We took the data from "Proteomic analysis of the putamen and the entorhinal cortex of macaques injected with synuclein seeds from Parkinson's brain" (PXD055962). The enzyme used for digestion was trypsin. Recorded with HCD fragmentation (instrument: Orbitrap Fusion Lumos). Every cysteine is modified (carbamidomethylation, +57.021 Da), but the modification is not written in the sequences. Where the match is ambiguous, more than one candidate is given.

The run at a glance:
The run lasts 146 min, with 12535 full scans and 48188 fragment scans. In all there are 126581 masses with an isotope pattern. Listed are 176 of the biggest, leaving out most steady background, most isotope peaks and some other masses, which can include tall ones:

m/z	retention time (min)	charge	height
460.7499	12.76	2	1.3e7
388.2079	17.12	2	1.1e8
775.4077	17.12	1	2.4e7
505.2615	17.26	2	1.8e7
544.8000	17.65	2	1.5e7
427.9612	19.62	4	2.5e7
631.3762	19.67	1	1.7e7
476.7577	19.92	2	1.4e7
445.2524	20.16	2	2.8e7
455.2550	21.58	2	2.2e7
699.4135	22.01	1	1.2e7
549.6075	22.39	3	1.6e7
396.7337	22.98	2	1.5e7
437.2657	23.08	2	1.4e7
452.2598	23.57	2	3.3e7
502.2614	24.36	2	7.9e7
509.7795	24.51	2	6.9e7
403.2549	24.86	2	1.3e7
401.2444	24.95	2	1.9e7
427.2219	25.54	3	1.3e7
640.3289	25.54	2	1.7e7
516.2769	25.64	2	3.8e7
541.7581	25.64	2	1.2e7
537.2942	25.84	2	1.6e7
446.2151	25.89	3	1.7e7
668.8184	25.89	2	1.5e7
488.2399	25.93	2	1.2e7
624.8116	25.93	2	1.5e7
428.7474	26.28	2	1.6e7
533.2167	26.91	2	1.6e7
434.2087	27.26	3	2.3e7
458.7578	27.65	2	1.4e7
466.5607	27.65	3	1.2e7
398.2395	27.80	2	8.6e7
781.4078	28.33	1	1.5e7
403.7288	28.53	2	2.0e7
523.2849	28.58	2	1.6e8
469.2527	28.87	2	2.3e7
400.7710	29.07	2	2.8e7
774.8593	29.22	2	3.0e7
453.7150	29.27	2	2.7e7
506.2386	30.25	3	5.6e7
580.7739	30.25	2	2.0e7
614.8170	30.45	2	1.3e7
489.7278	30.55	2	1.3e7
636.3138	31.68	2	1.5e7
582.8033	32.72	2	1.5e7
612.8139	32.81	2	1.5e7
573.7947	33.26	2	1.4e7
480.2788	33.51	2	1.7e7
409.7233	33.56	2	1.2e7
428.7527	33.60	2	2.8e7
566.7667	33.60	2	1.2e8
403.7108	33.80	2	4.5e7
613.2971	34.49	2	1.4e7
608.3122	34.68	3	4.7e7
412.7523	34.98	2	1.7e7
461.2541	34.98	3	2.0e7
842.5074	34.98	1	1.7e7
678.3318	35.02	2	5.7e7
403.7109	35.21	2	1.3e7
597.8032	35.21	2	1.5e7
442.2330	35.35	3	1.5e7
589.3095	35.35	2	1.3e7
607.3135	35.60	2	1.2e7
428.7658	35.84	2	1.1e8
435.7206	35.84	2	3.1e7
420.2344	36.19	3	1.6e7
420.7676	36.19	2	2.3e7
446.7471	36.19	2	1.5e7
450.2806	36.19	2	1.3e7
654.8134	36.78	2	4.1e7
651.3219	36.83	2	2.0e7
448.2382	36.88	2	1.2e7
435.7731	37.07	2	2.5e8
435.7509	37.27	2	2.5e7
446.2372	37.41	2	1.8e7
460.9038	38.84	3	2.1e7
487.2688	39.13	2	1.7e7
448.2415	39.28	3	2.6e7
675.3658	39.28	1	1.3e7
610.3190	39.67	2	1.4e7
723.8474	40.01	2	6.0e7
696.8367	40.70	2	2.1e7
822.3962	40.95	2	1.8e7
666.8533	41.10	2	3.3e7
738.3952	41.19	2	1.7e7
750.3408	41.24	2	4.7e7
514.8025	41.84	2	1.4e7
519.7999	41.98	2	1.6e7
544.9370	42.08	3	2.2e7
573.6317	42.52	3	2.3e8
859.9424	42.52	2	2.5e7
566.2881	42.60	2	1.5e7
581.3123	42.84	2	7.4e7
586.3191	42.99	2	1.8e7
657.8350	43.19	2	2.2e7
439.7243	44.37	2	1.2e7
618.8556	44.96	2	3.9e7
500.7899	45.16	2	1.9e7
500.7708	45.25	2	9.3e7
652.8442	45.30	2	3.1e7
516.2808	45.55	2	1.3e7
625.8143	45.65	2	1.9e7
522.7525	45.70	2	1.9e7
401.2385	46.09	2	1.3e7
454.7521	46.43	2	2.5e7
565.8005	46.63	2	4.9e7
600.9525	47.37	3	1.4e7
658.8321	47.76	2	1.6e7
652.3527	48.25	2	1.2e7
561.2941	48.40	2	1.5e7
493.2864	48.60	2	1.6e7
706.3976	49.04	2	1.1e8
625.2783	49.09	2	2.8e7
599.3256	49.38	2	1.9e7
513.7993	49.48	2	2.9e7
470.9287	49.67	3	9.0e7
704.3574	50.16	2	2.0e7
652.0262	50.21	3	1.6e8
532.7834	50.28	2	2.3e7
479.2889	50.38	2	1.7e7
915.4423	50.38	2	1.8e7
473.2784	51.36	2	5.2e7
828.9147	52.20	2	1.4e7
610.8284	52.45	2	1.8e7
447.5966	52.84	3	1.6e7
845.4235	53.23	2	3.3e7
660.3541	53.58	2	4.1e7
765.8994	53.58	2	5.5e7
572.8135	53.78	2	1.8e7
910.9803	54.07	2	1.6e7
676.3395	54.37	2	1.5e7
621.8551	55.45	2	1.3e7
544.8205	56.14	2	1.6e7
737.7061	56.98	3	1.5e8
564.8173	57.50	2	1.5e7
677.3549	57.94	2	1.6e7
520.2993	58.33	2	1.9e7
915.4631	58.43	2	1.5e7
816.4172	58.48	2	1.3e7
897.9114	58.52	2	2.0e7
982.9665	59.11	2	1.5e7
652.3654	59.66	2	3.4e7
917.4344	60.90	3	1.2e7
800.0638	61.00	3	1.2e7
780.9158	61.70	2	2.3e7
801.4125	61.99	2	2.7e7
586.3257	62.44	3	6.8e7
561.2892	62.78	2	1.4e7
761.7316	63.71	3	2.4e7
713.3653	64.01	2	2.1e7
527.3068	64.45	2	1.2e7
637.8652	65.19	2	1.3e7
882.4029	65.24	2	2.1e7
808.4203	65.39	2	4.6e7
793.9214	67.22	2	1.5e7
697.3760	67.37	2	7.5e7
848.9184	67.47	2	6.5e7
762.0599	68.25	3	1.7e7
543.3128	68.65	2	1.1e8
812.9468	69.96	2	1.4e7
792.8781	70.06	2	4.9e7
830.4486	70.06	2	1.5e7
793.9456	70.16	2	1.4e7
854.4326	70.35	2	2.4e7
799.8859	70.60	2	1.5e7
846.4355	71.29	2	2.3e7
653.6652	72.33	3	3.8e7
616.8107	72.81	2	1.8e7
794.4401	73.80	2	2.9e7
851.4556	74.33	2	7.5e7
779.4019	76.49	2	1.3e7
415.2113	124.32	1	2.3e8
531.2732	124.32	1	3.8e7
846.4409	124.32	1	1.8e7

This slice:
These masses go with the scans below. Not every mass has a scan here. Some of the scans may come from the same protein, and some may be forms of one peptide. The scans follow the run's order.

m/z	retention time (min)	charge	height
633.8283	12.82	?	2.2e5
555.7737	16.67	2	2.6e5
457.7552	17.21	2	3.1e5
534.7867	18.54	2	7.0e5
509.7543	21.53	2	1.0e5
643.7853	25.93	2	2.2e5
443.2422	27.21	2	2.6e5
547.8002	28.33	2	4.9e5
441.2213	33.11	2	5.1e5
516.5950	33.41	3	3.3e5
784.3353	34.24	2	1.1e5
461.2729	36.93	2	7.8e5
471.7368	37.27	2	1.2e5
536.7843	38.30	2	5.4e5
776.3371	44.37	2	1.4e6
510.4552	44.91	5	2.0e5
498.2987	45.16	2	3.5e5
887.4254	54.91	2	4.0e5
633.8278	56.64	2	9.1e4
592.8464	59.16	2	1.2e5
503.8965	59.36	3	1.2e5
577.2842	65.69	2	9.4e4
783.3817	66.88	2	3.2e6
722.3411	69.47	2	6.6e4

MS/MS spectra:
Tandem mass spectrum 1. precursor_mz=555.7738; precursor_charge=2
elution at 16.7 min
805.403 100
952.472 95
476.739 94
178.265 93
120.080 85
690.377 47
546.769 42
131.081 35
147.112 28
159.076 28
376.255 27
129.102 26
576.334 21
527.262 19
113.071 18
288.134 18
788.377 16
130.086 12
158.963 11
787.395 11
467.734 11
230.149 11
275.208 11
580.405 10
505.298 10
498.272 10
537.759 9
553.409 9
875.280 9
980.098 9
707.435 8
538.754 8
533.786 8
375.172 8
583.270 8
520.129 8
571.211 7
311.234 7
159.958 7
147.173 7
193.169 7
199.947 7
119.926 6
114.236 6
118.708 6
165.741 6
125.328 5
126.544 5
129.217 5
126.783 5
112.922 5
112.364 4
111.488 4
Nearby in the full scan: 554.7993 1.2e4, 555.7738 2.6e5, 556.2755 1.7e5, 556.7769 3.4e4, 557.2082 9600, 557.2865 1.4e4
What each peak is: y(7) = 805.403, y(8) = 952.472, y(8)^2+ = 476.739, F immonium = 120.080, y(6) = 690.377, prec-H2O^2+ = 546.769, a(2) = 131.081, y(1) = 147.112, b(2) = 159.076, y(3) = 376.255, y(1)-H2O = 129.102, y(5) = 576.334, y(9)^2+ = 527.262, b(3)-H2O = 288.134, y(7)-NH3 = 788.377, y(1)-NH3 = 130.086, y(7)-H2O = 787.395, y(8)-H2O^2+ = 467.734, internal TK = 230.149, y(2) = 275.208, y(4) = 505.298
Candidate peptides: {"GTFDNAETKK": 0.99}

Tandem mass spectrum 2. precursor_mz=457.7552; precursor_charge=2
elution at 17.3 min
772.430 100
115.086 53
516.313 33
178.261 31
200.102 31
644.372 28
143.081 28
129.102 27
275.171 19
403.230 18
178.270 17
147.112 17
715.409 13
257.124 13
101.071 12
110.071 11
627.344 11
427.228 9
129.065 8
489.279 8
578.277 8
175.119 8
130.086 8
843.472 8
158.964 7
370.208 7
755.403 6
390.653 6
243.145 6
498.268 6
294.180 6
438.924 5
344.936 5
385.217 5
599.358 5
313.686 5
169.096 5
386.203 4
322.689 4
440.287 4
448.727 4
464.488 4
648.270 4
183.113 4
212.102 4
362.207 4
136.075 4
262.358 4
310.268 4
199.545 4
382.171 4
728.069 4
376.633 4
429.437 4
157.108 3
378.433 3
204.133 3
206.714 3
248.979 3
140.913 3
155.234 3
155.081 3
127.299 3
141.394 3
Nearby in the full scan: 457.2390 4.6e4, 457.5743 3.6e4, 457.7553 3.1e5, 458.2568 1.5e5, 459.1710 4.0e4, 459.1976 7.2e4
What each peak is: y(8) = 772.430, a(2) = 115.086, y(5) = 516.313, b(3) = 200.102, y(6) = 644.372, b(2) = 143.081, y(1)-H2O = 129.102, y(3) = 275.171, y(4) = 403.230, y(1) = 147.112, y(7) = 715.409, internal GAQ = 257.124, Q immonium = 101.071, y(6)-NH3 = 627.344, internal QIQG = 427.228, internal AG = 129.065, y(1)-NH3 = 130.086, y(9) = 843.472, internal QIQ = 370.208, y(8)-NH3 = 755.403, y(4)-H2O = 385.217, y(4)-NH3 = 386.203, y(6)^2+ = 322.689, b(5)-NH3 = 382.171
Candidate peptides: {"AAGAQIQGAK": 0.99}

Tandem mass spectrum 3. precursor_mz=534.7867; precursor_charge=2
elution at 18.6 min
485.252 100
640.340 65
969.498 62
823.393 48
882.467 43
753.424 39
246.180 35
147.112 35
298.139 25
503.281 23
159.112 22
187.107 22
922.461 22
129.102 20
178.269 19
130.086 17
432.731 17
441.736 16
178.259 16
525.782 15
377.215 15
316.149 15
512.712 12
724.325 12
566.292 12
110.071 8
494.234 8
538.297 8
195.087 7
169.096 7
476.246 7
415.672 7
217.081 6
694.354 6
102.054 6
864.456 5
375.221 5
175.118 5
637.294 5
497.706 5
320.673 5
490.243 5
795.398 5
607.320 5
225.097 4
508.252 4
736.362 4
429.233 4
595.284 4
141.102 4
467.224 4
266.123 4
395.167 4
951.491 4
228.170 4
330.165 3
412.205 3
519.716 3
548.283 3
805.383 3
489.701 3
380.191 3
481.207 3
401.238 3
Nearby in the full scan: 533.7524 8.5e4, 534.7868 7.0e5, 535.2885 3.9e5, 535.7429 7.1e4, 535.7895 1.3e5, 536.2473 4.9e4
What each peak is: y(8)^2+ = 485.252, y(5) = 640.340, y(8) = 969.498, b(7) = 823.393, y(7) = 882.467, y(6) = 753.424, y(2) = 246.180, y(1) = 147.112, b(3)-H2O = 298.139, y(4) = 503.281, a(2) = 159.112, b(2) = 187.107, b(8) = 922.461, y(1)-H2O = 129.102, y(1)-NH3 = 130.086, y(7)-H2O^2+ = 432.731, y(7)^2+ = 441.736, prec-H2O^2+ = 525.782, y(6)^2+ = 377.215, b(3) = 316.149, b(5) = 566.292, H immonium = 110.071, internal HQEV = 494.234, a(5) = 538.297, b(2)-H2O = 169.096, y(8)-H2O^2+ = 476.246, internal SE = 217.081, b(6) = 694.354, E immonium = 102.054, y(7)-H2O = 864.456, y(3) = 375.221, y(5)^2+ = 320.673, a(7) = 795.398, internal ELHQ = 508.252, b(4) = 429.233, internal SELH = 467.224, internal HQ = 266.123, internal HQE = 395.167, y(8)-H2O = 951.491, y(2)-H2O = 228.170, internal SEL = 330.165, b(5)-H2O = 548.283, b(7)-H2O = 805.383, internal ELH = 380.191, a(4) = 401.238
Candidate peptides: {"VSELHQEVK": 0.99}

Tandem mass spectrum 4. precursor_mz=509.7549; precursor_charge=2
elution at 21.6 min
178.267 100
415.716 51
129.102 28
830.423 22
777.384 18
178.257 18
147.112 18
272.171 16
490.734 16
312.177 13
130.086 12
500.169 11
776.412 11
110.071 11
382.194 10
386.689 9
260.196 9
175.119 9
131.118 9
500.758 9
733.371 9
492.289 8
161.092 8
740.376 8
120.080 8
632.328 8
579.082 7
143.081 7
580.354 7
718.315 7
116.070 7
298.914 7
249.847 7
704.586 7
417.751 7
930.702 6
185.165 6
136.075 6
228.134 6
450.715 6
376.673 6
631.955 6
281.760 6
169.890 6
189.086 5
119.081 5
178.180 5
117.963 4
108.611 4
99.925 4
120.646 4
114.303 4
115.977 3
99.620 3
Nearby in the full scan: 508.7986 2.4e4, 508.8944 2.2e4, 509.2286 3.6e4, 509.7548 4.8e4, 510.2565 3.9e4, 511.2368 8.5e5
What each peak is: y(7)^2+ = 415.716, y(1)-H2O = 129.102, y(7) = 830.423, y(1) = 147.112, y(1)-NH3 = 130.086, y(2) = 260.196, y(6) = 733.371, a(2) = 161.092, y(5) = 632.328, b(2) = 189.086
Candidate peptides: {"STPTENELK": 0.90}

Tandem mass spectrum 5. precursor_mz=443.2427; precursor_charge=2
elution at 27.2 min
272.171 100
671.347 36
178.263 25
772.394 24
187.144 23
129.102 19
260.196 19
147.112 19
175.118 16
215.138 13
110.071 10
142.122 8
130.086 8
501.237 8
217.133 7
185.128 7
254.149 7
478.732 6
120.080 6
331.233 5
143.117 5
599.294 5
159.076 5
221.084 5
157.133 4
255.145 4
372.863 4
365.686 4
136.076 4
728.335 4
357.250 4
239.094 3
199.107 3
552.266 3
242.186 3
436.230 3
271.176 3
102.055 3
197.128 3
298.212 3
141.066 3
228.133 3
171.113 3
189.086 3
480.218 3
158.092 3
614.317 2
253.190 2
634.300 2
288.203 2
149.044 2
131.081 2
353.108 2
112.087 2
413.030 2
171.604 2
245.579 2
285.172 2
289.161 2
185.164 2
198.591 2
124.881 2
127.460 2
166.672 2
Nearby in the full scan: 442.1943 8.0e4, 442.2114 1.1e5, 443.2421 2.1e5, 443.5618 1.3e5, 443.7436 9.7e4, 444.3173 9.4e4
What each peak is: y(2) = 272.171, y(6) = 671.347, y(7) = 772.394, a(2) = 187.144, y(1) = 175.118, b(2) = 215.138, y(4) = 501.237, b(3)-H2O = 254.149, internal GI-CO = 143.117, internal TG = 159.076, y(2)-NH3 = 255.145, b(2)-H2O = 197.128, internal TG-H2O = 141.066, internal IN = 228.133, internal GI = 171.113, y(1)-NH3 = 158.092, b(6) = 614.317, internal TG-CO = 131.081, R-NH3 immonium = 112.087
Candidate peptides: {"ITGINDPR": 0.98}

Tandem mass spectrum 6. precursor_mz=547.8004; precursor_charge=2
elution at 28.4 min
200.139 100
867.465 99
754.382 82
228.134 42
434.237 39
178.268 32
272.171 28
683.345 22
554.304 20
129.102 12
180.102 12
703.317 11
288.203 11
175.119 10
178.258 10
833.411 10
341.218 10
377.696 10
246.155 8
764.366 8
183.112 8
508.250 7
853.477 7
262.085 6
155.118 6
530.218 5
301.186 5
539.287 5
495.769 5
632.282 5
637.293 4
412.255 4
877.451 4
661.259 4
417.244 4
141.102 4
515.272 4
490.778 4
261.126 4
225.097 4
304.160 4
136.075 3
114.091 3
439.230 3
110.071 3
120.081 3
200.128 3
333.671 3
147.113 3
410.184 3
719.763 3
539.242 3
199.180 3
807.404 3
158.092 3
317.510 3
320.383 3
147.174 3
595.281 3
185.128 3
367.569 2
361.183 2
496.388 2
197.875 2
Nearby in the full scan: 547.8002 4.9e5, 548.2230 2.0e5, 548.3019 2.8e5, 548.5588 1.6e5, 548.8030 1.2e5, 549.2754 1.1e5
What each peak is: a(2) = 200.139, y(7) = 867.465, y(6) = 754.382, b(2) = 228.134, y(7)^2+ = 434.237, y(5) = 683.345, y(4) = 554.304, y(2) = 288.203, y(1) = 175.119, b(3) = 341.218, y(6)^2+ = 377.696, prec-NH3^2+ = 539.287, b(4) = 412.255, y(3) = 417.244, y(8)^2+ = 490.778, H immonium = 110.071, b(7) = 807.404, y(1)-NH3 = 158.092, internal IA = 185.128
Candidate peptides: {"NIIAEHEIR": 0.99}

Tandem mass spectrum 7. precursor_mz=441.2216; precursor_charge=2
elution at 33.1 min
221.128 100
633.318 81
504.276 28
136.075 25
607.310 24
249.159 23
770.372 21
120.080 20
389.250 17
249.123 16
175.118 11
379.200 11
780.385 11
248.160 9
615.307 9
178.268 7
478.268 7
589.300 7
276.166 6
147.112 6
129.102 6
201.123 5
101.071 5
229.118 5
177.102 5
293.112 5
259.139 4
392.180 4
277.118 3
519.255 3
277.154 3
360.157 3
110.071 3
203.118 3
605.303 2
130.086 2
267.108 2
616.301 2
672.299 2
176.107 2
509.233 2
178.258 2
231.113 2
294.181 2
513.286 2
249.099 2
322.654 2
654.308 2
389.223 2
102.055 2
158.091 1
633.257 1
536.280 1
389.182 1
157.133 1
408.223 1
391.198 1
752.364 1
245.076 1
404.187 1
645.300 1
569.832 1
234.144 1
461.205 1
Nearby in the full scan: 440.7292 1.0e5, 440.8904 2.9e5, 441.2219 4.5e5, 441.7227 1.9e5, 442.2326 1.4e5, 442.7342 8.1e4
What each peak is: a(2) = 221.128, y(5) = 633.318, y(4) = 504.276, F immonium = 120.080, y(3) = 389.250, b(2) = 249.123, y(1) = 175.118, y(6) = 780.385, y(5)-H2O = 615.307, y(2) = 276.166, internal DI-CO = 201.123, internal DI = 229.118, y(2)-NH3 = 259.139, internal FE = 277.118, b(3)-H2O = 360.157, b(2)-H2O = 231.113, E immonium = 102.055, y(1)-NH3 = 158.091, internal ED = 245.076
Candidate peptides: {"TFEDITR": 0.99}

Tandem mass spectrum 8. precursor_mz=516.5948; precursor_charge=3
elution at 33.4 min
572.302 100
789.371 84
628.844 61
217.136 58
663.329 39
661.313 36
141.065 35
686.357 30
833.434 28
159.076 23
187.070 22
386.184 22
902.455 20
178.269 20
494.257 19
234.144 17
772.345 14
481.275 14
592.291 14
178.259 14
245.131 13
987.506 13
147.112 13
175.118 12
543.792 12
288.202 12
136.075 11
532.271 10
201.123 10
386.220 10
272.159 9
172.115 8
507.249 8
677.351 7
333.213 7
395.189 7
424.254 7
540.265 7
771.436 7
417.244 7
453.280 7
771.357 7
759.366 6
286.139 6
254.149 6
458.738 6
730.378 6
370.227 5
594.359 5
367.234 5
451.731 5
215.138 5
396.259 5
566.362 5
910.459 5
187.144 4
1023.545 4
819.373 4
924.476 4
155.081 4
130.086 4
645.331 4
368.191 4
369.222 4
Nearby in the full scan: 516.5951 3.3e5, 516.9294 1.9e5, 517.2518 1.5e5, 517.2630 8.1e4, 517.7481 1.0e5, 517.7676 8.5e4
What each peak is: y(6) = 789.371, y(5) = 661.313, y(6)-H2O^2+ = 386.184, y(7) = 902.455, y(6)-NH3 = 772.345, b(4)-H2O = 481.275, y(1) = 175.118, y(2) = 288.202, y(4) = 532.271, y(6)^2+ = 395.189, y(3) = 417.244, y(6)-H2O = 771.357, y(7)^2+ = 451.731, a(2) = 215.138
Candidate peptides: {"ELQKM[Oxidation]LQEDELR": 0.99}

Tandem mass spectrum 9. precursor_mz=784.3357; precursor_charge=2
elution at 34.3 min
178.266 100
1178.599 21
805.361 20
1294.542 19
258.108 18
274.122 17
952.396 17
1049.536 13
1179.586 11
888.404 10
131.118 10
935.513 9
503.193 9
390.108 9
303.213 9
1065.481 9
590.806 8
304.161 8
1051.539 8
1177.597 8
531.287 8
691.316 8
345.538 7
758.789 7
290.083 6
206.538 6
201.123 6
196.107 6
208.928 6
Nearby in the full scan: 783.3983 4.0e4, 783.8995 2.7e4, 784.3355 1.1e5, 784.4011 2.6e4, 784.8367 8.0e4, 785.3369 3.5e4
What each peak is: y(6) = 805.361, y(10) = 1294.542, b(2) = 274.122, y(7) = 952.396, b(4) = 503.193, internal CND = 390.108, y(8) = 1065.481, y(2) = 304.161, y(4) = 531.287, y(5) = 691.316
Candidate peptides: {"LCNDLM[Oxidation]NCVQER": 0.99}

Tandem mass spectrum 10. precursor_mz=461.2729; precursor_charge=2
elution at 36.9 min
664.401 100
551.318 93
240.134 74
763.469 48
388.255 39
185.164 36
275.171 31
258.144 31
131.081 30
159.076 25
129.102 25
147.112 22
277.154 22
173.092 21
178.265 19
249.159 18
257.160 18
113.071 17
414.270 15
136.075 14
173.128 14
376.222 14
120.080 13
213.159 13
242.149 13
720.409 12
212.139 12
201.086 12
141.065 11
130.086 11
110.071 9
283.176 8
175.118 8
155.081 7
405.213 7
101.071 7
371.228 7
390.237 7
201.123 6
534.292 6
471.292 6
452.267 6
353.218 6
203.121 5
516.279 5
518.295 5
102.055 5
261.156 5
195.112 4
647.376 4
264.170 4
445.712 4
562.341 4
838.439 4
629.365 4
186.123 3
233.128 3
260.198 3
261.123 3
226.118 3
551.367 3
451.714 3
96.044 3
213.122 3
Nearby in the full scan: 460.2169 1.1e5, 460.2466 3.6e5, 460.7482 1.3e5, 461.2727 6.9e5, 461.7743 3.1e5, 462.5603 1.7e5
What each peak is: y(5) = 664.401, y(4) = 551.318, b(3)-H2O = 240.134, y(6) = 763.469, y(3) = 388.255, internal VL-CO = 185.164, y(2) = 275.171, b(3) = 258.144, a(2) = 131.081, b(2) = 159.076, y(1)-H2O = 129.102, y(1) = 147.112, internal LY = 277.154, internal LY-CO = 249.159, y(2)-H2O = 257.160, Y immonium = 136.075, internal TV-CO = 173.128, internal VLY = 376.222, internal VL = 213.159, internal LQ = 242.149, b(2)-H2O = 141.065, y(1)-NH3 = 130.086, internal YLQ = 405.213, Q immonium = 101.071, b(4) = 371.228, internal LYL = 390.237, internal TV = 201.123, b(5) = 534.292, prec-H2O^2+ = 452.267, b(4)-H2O = 353.218, b(5)-H2O = 516.279, internal LYLQ = 518.295, b(6) = 647.376, b(6)-H2O = 629.365
Candidate peptides: {"GTVLYLQK": 0.99}

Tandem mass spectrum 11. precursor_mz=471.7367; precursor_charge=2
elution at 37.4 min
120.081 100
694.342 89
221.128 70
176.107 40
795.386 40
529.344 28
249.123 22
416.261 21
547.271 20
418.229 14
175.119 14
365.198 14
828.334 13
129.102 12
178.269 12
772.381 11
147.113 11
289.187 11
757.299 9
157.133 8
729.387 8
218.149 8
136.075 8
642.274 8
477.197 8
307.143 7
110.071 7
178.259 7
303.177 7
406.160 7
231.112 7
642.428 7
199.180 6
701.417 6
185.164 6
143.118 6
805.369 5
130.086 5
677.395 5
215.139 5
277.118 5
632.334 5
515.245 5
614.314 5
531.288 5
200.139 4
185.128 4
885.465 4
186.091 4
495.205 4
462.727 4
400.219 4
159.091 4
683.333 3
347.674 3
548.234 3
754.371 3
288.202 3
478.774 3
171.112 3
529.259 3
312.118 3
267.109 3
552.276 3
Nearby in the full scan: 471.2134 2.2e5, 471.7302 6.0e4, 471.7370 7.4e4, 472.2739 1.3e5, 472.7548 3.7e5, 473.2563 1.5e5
What each peak is: F immonium = 120.081, y(5) = 694.342, a(2) = 221.128, y(6) = 795.386, b(2) = 249.123, y(3) = 416.261, y(1) = 175.119, Y immonium = 136.075, b(2)-H2O = 231.112, prec-H2O^2+ = 462.727, y(5)^2+ = 347.674, y(2) = 288.202
Candidate peptides: {"FTDYQLR": 0.40}
Looks chimeric with: LADFGMCK (2+), giving y(1) = 147.113, b(2) = 185.128, y(2) = 307.143, y(4) = 495.205, y(5) = 642.274, y(6) = 757.299, y(7) = 828.334

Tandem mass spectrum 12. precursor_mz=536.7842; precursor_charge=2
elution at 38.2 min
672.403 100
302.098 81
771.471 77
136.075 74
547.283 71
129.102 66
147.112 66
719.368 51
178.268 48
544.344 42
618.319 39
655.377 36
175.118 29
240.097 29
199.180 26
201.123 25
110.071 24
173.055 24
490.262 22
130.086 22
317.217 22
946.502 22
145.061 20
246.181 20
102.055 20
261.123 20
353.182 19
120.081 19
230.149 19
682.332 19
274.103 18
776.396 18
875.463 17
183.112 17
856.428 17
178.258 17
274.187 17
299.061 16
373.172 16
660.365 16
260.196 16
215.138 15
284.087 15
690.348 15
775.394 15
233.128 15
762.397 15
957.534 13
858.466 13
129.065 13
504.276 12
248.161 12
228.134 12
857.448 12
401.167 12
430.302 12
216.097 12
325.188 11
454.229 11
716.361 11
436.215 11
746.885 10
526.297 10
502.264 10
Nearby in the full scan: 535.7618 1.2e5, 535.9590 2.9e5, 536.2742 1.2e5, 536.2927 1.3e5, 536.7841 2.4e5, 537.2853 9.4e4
What each peak is: y(6) = 672.403, b(3) = 302.098, y(7) = 771.471, y(1)-H2O = 129.102, y(1) = 147.112, y(5) = 544.344, y(6)-NH3 = 655.377, b(2) = 173.055, y(1)-NH3 = 130.086, y(3) = 317.217, a(2) = 145.061, y(2) = 246.181, E immonium = 102.055, a(3) = 274.103, a(4) = 373.172, b(3)-H2O = 284.087, y(9) = 957.534, b(4) = 401.167, y(4) = 430.302
Candidate peptides: {"N[Deamidated]GEVQNLAVK": 0.99}

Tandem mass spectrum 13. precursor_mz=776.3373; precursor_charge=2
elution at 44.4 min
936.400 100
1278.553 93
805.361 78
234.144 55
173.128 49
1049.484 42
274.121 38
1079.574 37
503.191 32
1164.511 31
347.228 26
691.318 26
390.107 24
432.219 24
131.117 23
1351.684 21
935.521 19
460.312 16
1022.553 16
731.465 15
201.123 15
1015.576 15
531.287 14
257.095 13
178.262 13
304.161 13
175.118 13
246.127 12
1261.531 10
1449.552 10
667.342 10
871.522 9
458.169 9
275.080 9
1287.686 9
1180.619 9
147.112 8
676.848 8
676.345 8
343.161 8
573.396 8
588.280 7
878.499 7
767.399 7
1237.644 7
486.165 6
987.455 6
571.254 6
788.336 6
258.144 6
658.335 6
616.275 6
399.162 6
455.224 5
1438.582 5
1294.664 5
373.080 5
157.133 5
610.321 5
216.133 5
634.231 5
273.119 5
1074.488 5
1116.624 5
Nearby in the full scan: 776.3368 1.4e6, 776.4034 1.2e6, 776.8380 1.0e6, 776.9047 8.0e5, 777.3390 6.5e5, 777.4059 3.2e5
Compared with scan 9, this peptide measures about 16.00 Da lighter. Recurring here: that scan's b(2), b(4), y(2), y(4), y(5) and y(6). Moved by the same mass: scan 9's y(7) to 936.400, y(8) to 1049.484, y(10) to 1278.553.
What each peak is: y(7) = 936.400, y(10) = 1278.553, y(6) = 805.361, y(8) = 1049.484, b(2) = 274.121, b(4) = 503.191, y(9) = 1164.511, y(5) = 691.318, internal CND = 390.107, y(3) = 432.219, y(4) = 531.287, y(2) = 304.161, y(1) = 175.118, a(2) = 246.127, y(10)-NH3 = 1261.531, internal CN = 275.080, internal NDL = 343.161, a(5) = 588.280, b(4)-NH3 = 486.165, y(6)-NH3 = 788.336, b(5) = 616.275, y(11) = 1438.582
Candidate peptides: {"LCNDLMNCVQER": 0.99}

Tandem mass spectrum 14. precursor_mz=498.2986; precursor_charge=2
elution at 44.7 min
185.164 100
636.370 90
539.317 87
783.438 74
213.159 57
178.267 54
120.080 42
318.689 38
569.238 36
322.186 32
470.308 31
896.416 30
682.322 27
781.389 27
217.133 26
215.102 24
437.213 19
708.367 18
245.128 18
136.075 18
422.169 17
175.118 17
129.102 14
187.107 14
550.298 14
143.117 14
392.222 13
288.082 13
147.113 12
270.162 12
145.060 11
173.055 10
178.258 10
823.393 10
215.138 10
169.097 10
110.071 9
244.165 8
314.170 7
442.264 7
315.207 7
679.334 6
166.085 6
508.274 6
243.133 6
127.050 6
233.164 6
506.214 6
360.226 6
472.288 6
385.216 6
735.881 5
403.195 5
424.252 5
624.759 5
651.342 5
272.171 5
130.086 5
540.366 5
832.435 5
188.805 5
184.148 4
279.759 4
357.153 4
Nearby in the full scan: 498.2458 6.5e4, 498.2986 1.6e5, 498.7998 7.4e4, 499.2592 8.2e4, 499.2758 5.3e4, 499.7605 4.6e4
What each peak is: a(2) = 185.164, y(6) = 636.370, y(5) = 539.317, y(7) = 783.438, b(2) = 213.159, F immonium = 120.080, y(6)^2+ = 318.689, internal FP-CO = 217.133, internal FP = 245.128, y(1)-H2O = 129.102, y(7)^2+ = 392.222, y(1) = 147.113, y(5)^2+ = 270.162, y(2) = 244.165, y(4) = 442.264, b(3) = 360.226, y(4)-H2O = 424.252, y(1)-NH3 = 130.086
Candidate peptides: {"VIFPPPTPK": 0.99}

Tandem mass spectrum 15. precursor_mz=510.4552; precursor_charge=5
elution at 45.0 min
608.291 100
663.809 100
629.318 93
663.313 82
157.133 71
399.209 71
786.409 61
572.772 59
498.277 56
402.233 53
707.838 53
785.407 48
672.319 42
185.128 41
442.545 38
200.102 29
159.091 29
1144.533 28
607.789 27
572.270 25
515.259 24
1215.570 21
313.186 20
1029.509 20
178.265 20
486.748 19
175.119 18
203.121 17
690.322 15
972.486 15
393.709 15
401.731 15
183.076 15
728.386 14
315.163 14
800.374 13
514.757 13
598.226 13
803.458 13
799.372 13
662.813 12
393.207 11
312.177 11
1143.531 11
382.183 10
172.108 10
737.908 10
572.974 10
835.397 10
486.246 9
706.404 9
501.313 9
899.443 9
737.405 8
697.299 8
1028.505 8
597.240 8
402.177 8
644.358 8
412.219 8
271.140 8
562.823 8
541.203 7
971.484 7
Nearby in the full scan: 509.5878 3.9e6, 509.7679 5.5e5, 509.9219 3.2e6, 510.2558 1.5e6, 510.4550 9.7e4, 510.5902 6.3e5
What each peak is: y(5) = 629.318, y(3) = 399.209, y(4) = 498.277, y(7) = 785.407, internal AAG = 200.102, W immonium = 159.091, y(1) = 175.119, y(6) = 728.386, y(5)^2+ = 315.163, y(9)^2+ = 514.757, y(7)^2+ = 393.207, y(2) = 312.177, y(3)-NH3 = 382.183, y(8)^2+ = 486.246, y(9) = 1028.505, internal AAQ = 271.140, y(8) = 971.484
Candidate peptides: {"TLSESIKAAQDSFAAGWGVMVSHR": 0.90}

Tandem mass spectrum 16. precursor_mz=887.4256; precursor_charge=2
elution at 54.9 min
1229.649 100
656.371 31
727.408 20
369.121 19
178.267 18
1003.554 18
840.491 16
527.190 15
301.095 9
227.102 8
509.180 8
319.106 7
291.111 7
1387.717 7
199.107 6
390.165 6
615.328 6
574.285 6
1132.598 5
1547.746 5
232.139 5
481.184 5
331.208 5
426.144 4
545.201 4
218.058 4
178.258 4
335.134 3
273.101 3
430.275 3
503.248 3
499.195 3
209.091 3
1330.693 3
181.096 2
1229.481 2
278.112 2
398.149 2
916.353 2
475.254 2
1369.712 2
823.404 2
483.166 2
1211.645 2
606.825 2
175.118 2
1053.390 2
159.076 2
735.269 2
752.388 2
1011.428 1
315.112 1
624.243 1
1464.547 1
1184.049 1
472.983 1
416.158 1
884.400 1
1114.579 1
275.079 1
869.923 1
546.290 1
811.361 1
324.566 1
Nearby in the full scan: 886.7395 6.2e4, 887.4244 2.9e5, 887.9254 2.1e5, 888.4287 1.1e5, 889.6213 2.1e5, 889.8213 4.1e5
What each peak is: y(11) = 1229.649, y(6) = 656.371, y(7) = 727.408, b(3)-H2O = 369.121, y(9) = 1003.554, y(8) = 840.491, b(5)-H2O = 527.190, internal CGT-H2O = 301.095, b(2) = 227.102, internal CGT = 319.106, y(13) = 1387.717, a(2) = 199.107, internal PEY = 390.165, y(11)^2+ = 615.328, internal PEYLA = 574.285, y(10) = 1132.598, y(14) = 1547.746, y(2) = 232.139, y(3) = 331.208, b(4)-H2O = 426.144, b(5) = 545.201, internal CG = 218.058, y(4) = 430.275, internal PEYL = 503.248, b(2)-H2O = 209.091, y(12) = 1330.693, b(8)-H2O = 916.353, y(13)-H2O = 1369.712, y(11)-H2O = 1211.645, y(1) = 175.118, internal GT = 159.076, internal PCG = 315.112, b(6)-H2O = 624.243, internal PCGT = 416.158, y(10)-H2O = 1114.579
Candidate peptides: {"EPCGTPEYLAPEVVGR": 0.99}

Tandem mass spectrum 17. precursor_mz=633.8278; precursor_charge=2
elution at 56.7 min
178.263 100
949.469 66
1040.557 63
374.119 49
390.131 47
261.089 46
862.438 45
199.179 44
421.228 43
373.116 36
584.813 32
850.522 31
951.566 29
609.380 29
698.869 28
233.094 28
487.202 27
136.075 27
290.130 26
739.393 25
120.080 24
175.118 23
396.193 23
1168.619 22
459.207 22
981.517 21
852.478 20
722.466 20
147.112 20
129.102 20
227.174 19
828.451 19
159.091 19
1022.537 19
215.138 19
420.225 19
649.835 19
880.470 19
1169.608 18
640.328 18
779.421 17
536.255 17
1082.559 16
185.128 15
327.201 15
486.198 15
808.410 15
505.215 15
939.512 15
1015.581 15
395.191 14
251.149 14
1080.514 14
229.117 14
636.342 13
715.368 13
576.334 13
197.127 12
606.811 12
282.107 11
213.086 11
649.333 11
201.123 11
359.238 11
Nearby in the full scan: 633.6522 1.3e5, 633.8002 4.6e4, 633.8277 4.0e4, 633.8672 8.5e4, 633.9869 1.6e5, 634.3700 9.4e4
What each peak is: F immonium = 120.080, y(1) = 175.118, y(8) = 981.517, y(7) = 880.470, y(6) = 779.421, y(9) = 1082.559
Candidate peptides: {"SPTTTALCLFR": 0.90}
Looks chimeric with: MEEIVEGCTGALHILAR (3+), giving b(2) = 261.089, y(3) = 359.238, b(3) = 390.131, y(5) = 609.380, y(6) = 722.466, y(8) = 850.522, y(9) = 951.566, y(11) = 1168.619

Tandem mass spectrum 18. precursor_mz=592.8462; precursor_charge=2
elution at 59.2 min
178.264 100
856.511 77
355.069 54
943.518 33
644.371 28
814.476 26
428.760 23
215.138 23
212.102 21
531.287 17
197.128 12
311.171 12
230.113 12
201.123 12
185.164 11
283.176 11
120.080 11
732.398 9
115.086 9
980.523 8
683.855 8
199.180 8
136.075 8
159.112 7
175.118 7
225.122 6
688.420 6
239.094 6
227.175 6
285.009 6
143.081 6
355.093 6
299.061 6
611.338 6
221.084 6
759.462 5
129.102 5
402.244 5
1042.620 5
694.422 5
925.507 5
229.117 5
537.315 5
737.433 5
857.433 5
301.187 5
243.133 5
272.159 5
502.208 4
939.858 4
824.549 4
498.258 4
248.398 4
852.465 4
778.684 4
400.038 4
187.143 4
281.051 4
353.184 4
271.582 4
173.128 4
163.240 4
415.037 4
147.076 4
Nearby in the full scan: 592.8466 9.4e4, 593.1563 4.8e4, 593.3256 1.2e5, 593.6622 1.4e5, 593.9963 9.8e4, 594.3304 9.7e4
What each peak is: y(8) = 856.511, y(8)^2+ = 428.760, b(3)-H2O = 212.102, b(4)-H2O = 311.171, b(3) = 230.113, a(2) = 115.086, y(6) = 688.420, b(2) = 143.081, internal PALTDL = 611.338, y(7) = 759.462, y(1)-H2O = 129.102, y(10) = 1042.620, internal PALTD = 498.258
Candidate peptides: {"AASVPALTDLVK": 0.90}

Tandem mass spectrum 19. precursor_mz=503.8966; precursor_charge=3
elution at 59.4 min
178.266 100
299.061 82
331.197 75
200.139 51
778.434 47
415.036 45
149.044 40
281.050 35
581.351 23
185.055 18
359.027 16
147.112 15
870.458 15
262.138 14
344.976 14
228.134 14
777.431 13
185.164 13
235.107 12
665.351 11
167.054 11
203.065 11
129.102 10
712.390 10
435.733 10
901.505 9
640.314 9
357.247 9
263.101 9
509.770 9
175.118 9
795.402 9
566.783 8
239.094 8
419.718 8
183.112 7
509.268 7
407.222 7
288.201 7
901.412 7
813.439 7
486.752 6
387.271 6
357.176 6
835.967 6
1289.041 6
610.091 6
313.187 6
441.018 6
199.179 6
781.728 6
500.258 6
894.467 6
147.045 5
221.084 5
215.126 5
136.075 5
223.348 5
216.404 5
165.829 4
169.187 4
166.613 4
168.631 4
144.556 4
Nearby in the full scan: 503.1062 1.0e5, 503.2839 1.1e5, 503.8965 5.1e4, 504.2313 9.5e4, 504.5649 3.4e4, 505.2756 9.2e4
What each peak is: y(5) = 581.351, y(8) = 870.458, a(2) = 203.065, y(6) = 712.390, y(8)^2+ = 435.733, y(11)^2+ = 640.314, y(9)^2+ iso1 = 509.770, y(1) = 175.118, y(10)^2+ = 566.783, y(9)^2+ = 509.268, y(7)^2+ = 407.222, y(2) = 288.201, y(7) = 813.439, y(3) = 387.271, y(9)-H2O^2+ = 500.258
Candidate peptides: {"DDFDFGTMGHVIR": 0.90}

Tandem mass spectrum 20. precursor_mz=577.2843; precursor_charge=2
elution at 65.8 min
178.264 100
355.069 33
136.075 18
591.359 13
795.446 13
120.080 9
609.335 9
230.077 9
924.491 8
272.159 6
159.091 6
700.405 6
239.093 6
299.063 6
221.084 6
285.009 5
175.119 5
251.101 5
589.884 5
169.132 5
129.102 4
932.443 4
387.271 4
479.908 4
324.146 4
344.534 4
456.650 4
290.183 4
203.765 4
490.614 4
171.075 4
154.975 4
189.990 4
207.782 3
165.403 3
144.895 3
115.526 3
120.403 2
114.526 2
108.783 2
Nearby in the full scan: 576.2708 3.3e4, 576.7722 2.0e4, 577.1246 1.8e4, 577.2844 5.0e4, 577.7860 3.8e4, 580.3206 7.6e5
What each peak is: y(5) = 591.359, y(7) = 795.446, F immonium = 120.080, b(2) = 230.077, y(8) = 924.491, y(1) = 175.119, y(3) = 387.271
Candidate peptides: {"DNEGFGFVLR": 0.99}

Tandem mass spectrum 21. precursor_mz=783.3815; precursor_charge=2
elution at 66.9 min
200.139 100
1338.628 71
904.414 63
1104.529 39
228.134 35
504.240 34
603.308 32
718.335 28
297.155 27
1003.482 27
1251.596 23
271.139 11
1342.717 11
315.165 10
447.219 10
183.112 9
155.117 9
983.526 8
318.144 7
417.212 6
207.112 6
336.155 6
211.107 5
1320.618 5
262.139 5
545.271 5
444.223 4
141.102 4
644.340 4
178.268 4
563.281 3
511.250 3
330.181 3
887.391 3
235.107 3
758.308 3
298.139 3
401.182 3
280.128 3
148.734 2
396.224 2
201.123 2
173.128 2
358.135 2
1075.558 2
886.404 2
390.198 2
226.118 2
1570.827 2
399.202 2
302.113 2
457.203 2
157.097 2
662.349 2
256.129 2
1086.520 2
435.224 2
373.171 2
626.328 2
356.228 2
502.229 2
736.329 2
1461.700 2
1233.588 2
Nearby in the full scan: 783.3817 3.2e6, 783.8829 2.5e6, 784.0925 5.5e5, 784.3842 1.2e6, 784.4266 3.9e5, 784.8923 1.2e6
What each peak is: a(2) = 200.139, y(12) = 1338.628, y(8) = 904.414, y(10) = 1104.529, b(2) = 228.134, y(5) = 504.240, y(6) = 603.308, y(7) = 718.335, b(3)-H2O = 297.155, y(9) = 1003.482, y(11) = 1251.596, b(3) = 315.165, y(4) = 447.219, internal IS-H2O = 183.112, internal SFT-H2O = 318.144, internal SF-CO = 207.112, internal SFT = 336.155, b(2)-NH3 = 211.107, y(12)-H2O = 1320.618, y(2) = 262.139, b(5)-H2O = 545.271, b(4)-H2O = 444.223, b(6)-H2O = 644.340, b(5) = 563.281, y(8)-NH3 = 887.391, internal SF = 235.107, b(3)-NH3 = 298.139, internal VWD = 401.182, internal IS = 201.123, internal IS-CO = 173.128, internal GGQD = 358.135, y(8)-H2O = 886.404, y(3) = 390.198, internal WD = 302.113, internal VG = 157.097, b(6) = 662.349, y(10)-H2O = 1086.520, internal SFTV = 435.224, y(3)-NH3 = 373.171, internal TVWD = 502.229, y(11)-H2O = 1233.588
Candidate peptides: {"NISFTVWDVGGQDK": 0.99}

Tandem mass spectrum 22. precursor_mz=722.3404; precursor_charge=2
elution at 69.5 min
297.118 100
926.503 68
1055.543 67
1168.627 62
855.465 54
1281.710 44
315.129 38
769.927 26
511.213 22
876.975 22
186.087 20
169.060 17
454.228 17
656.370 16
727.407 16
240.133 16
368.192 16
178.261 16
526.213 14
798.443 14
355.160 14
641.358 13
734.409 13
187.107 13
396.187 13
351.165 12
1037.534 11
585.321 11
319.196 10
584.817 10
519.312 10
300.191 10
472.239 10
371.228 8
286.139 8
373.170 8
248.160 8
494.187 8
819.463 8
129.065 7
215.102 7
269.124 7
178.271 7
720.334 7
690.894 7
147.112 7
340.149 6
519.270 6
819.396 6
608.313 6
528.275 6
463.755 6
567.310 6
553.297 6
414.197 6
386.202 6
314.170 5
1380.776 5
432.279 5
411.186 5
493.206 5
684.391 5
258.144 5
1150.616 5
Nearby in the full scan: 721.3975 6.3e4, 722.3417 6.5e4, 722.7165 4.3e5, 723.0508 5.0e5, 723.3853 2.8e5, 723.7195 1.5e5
What each peak is: b(5) = 526.213, y(2)-NH3 = 187.107, y(6) = 720.334, y(1) = 147.112, b(3) = 340.149, y(7) = 819.396, b(4) = 411.186, y(4) = 493.206
Candidate peptides: {"[Gln->pyro-Glu]-QDLADVVQVCEGK": 0.90}
Looks chimeric with: EGQVDVASVLLEAGAAHSLATK (3+), giving y(2) = 248.160, b(3) = 315.129, y(3) = 319.196, b(4) = 414.197, y(4) = 432.279, y(5) = 519.312, y(6) = 656.370, y(7) = 727.407, y(8) = 798.443, y(9) = 855.465, y(10) = 926.503, y(11) = 1055.543, y(12) = 1168.627, y(13) = 1281.710, y(14) = 1380.776

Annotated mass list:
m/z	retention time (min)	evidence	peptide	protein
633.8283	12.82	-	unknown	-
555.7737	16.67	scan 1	GTFDNAETKK	DYNC1H1
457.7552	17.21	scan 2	AAGAQIQGAK	NNT
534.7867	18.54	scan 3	VSELHQEVK	PACSIN1
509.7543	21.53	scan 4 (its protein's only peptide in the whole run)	STPTENELK	TRAPPC2L (rests on one peptide)
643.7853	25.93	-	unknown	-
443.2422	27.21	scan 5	ITGINDPR	GRIN1
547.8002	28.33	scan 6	NIIAEHEIR	ANKS1B
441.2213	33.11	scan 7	TFEDITR	Solute carrier family 2, facilitated glucose transporter member 3 (A0A096NWG4)
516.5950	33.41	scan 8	ELQKM[Oxidation]LQEDELR	a variant or close relative of ARF3
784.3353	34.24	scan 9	LCNDLM[Oxidation]NCVQER	PACSIN1
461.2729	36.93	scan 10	GTVLYLQK	PSD3
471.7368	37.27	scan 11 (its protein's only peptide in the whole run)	FTDYQLR (only a guess)	ZFHX3, if the peptide is right (rests on one peptide)
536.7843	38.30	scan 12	N[Deamidated]GEVQNLAVK	CAND1
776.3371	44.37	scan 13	LCNDLMNCVQER	PACSIN1
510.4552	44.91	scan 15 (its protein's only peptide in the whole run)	TLSESIKAAQDSFAAGWGVMVSHR	ENO1 of Saccharomyces cerevisiae, a contaminant (rests on one peptide)
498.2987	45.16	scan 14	VIFPPPTPK	NNT
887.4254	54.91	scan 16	EPCGTPEYLAPEVVGR	CAMKV
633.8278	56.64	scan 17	SPTTTALCLFR	PLXNC1
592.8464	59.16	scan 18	AASVPALTDLVK	SHANK2
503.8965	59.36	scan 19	DDFDFGTMGHVIR	NNT
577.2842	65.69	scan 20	DNEGFGFVLR	SHANK2
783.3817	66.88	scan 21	NISFTVWDVGGQDK	ARF3
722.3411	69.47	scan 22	[Gln->pyro-Glu]-QDLADVVQVCEGK	DYNC1H1

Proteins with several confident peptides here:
- Scans 1 and 22: 2 peptides of Cytoplasmic dynein 1 heavy chain 1 (DYNC1H1, A0A2I3M4W4, Papio anubis). These scans cover residues 1091-1100 and 4429-4441 of its 4646 residues.
- Scans 2, 14 and 19: 3 peptides of NAD(P) transhydrogenase, mitochondrial (NNT, A0A096MVZ3, Papio anubis). These scans cover residues 108-117, 412-424 and 434-442 of its 1117 residues.
- Scans 3, 9 and 13: 2 peptides of Protein kinase C and casein kinase substrate in neurons protein 1 (PACSIN1, A0A096NHL6, Papio anubis). These scans cover residues 38-49 and 94-102 of its 444 residues.
- Scans 8 and 21: 2 peptides of ADP-ribosylation factor (ARF3, A0A096NFY0, Papio anubis) or of its close relatives.
- Scans 18 and 20: 2 peptides of SH3 and multiple ankyrin repeat domains 2 (SHANK2, A0A2I3LEG5, Papio anubis). These scans cover residues 633-642 and 1428-1439 of its 1849 residues.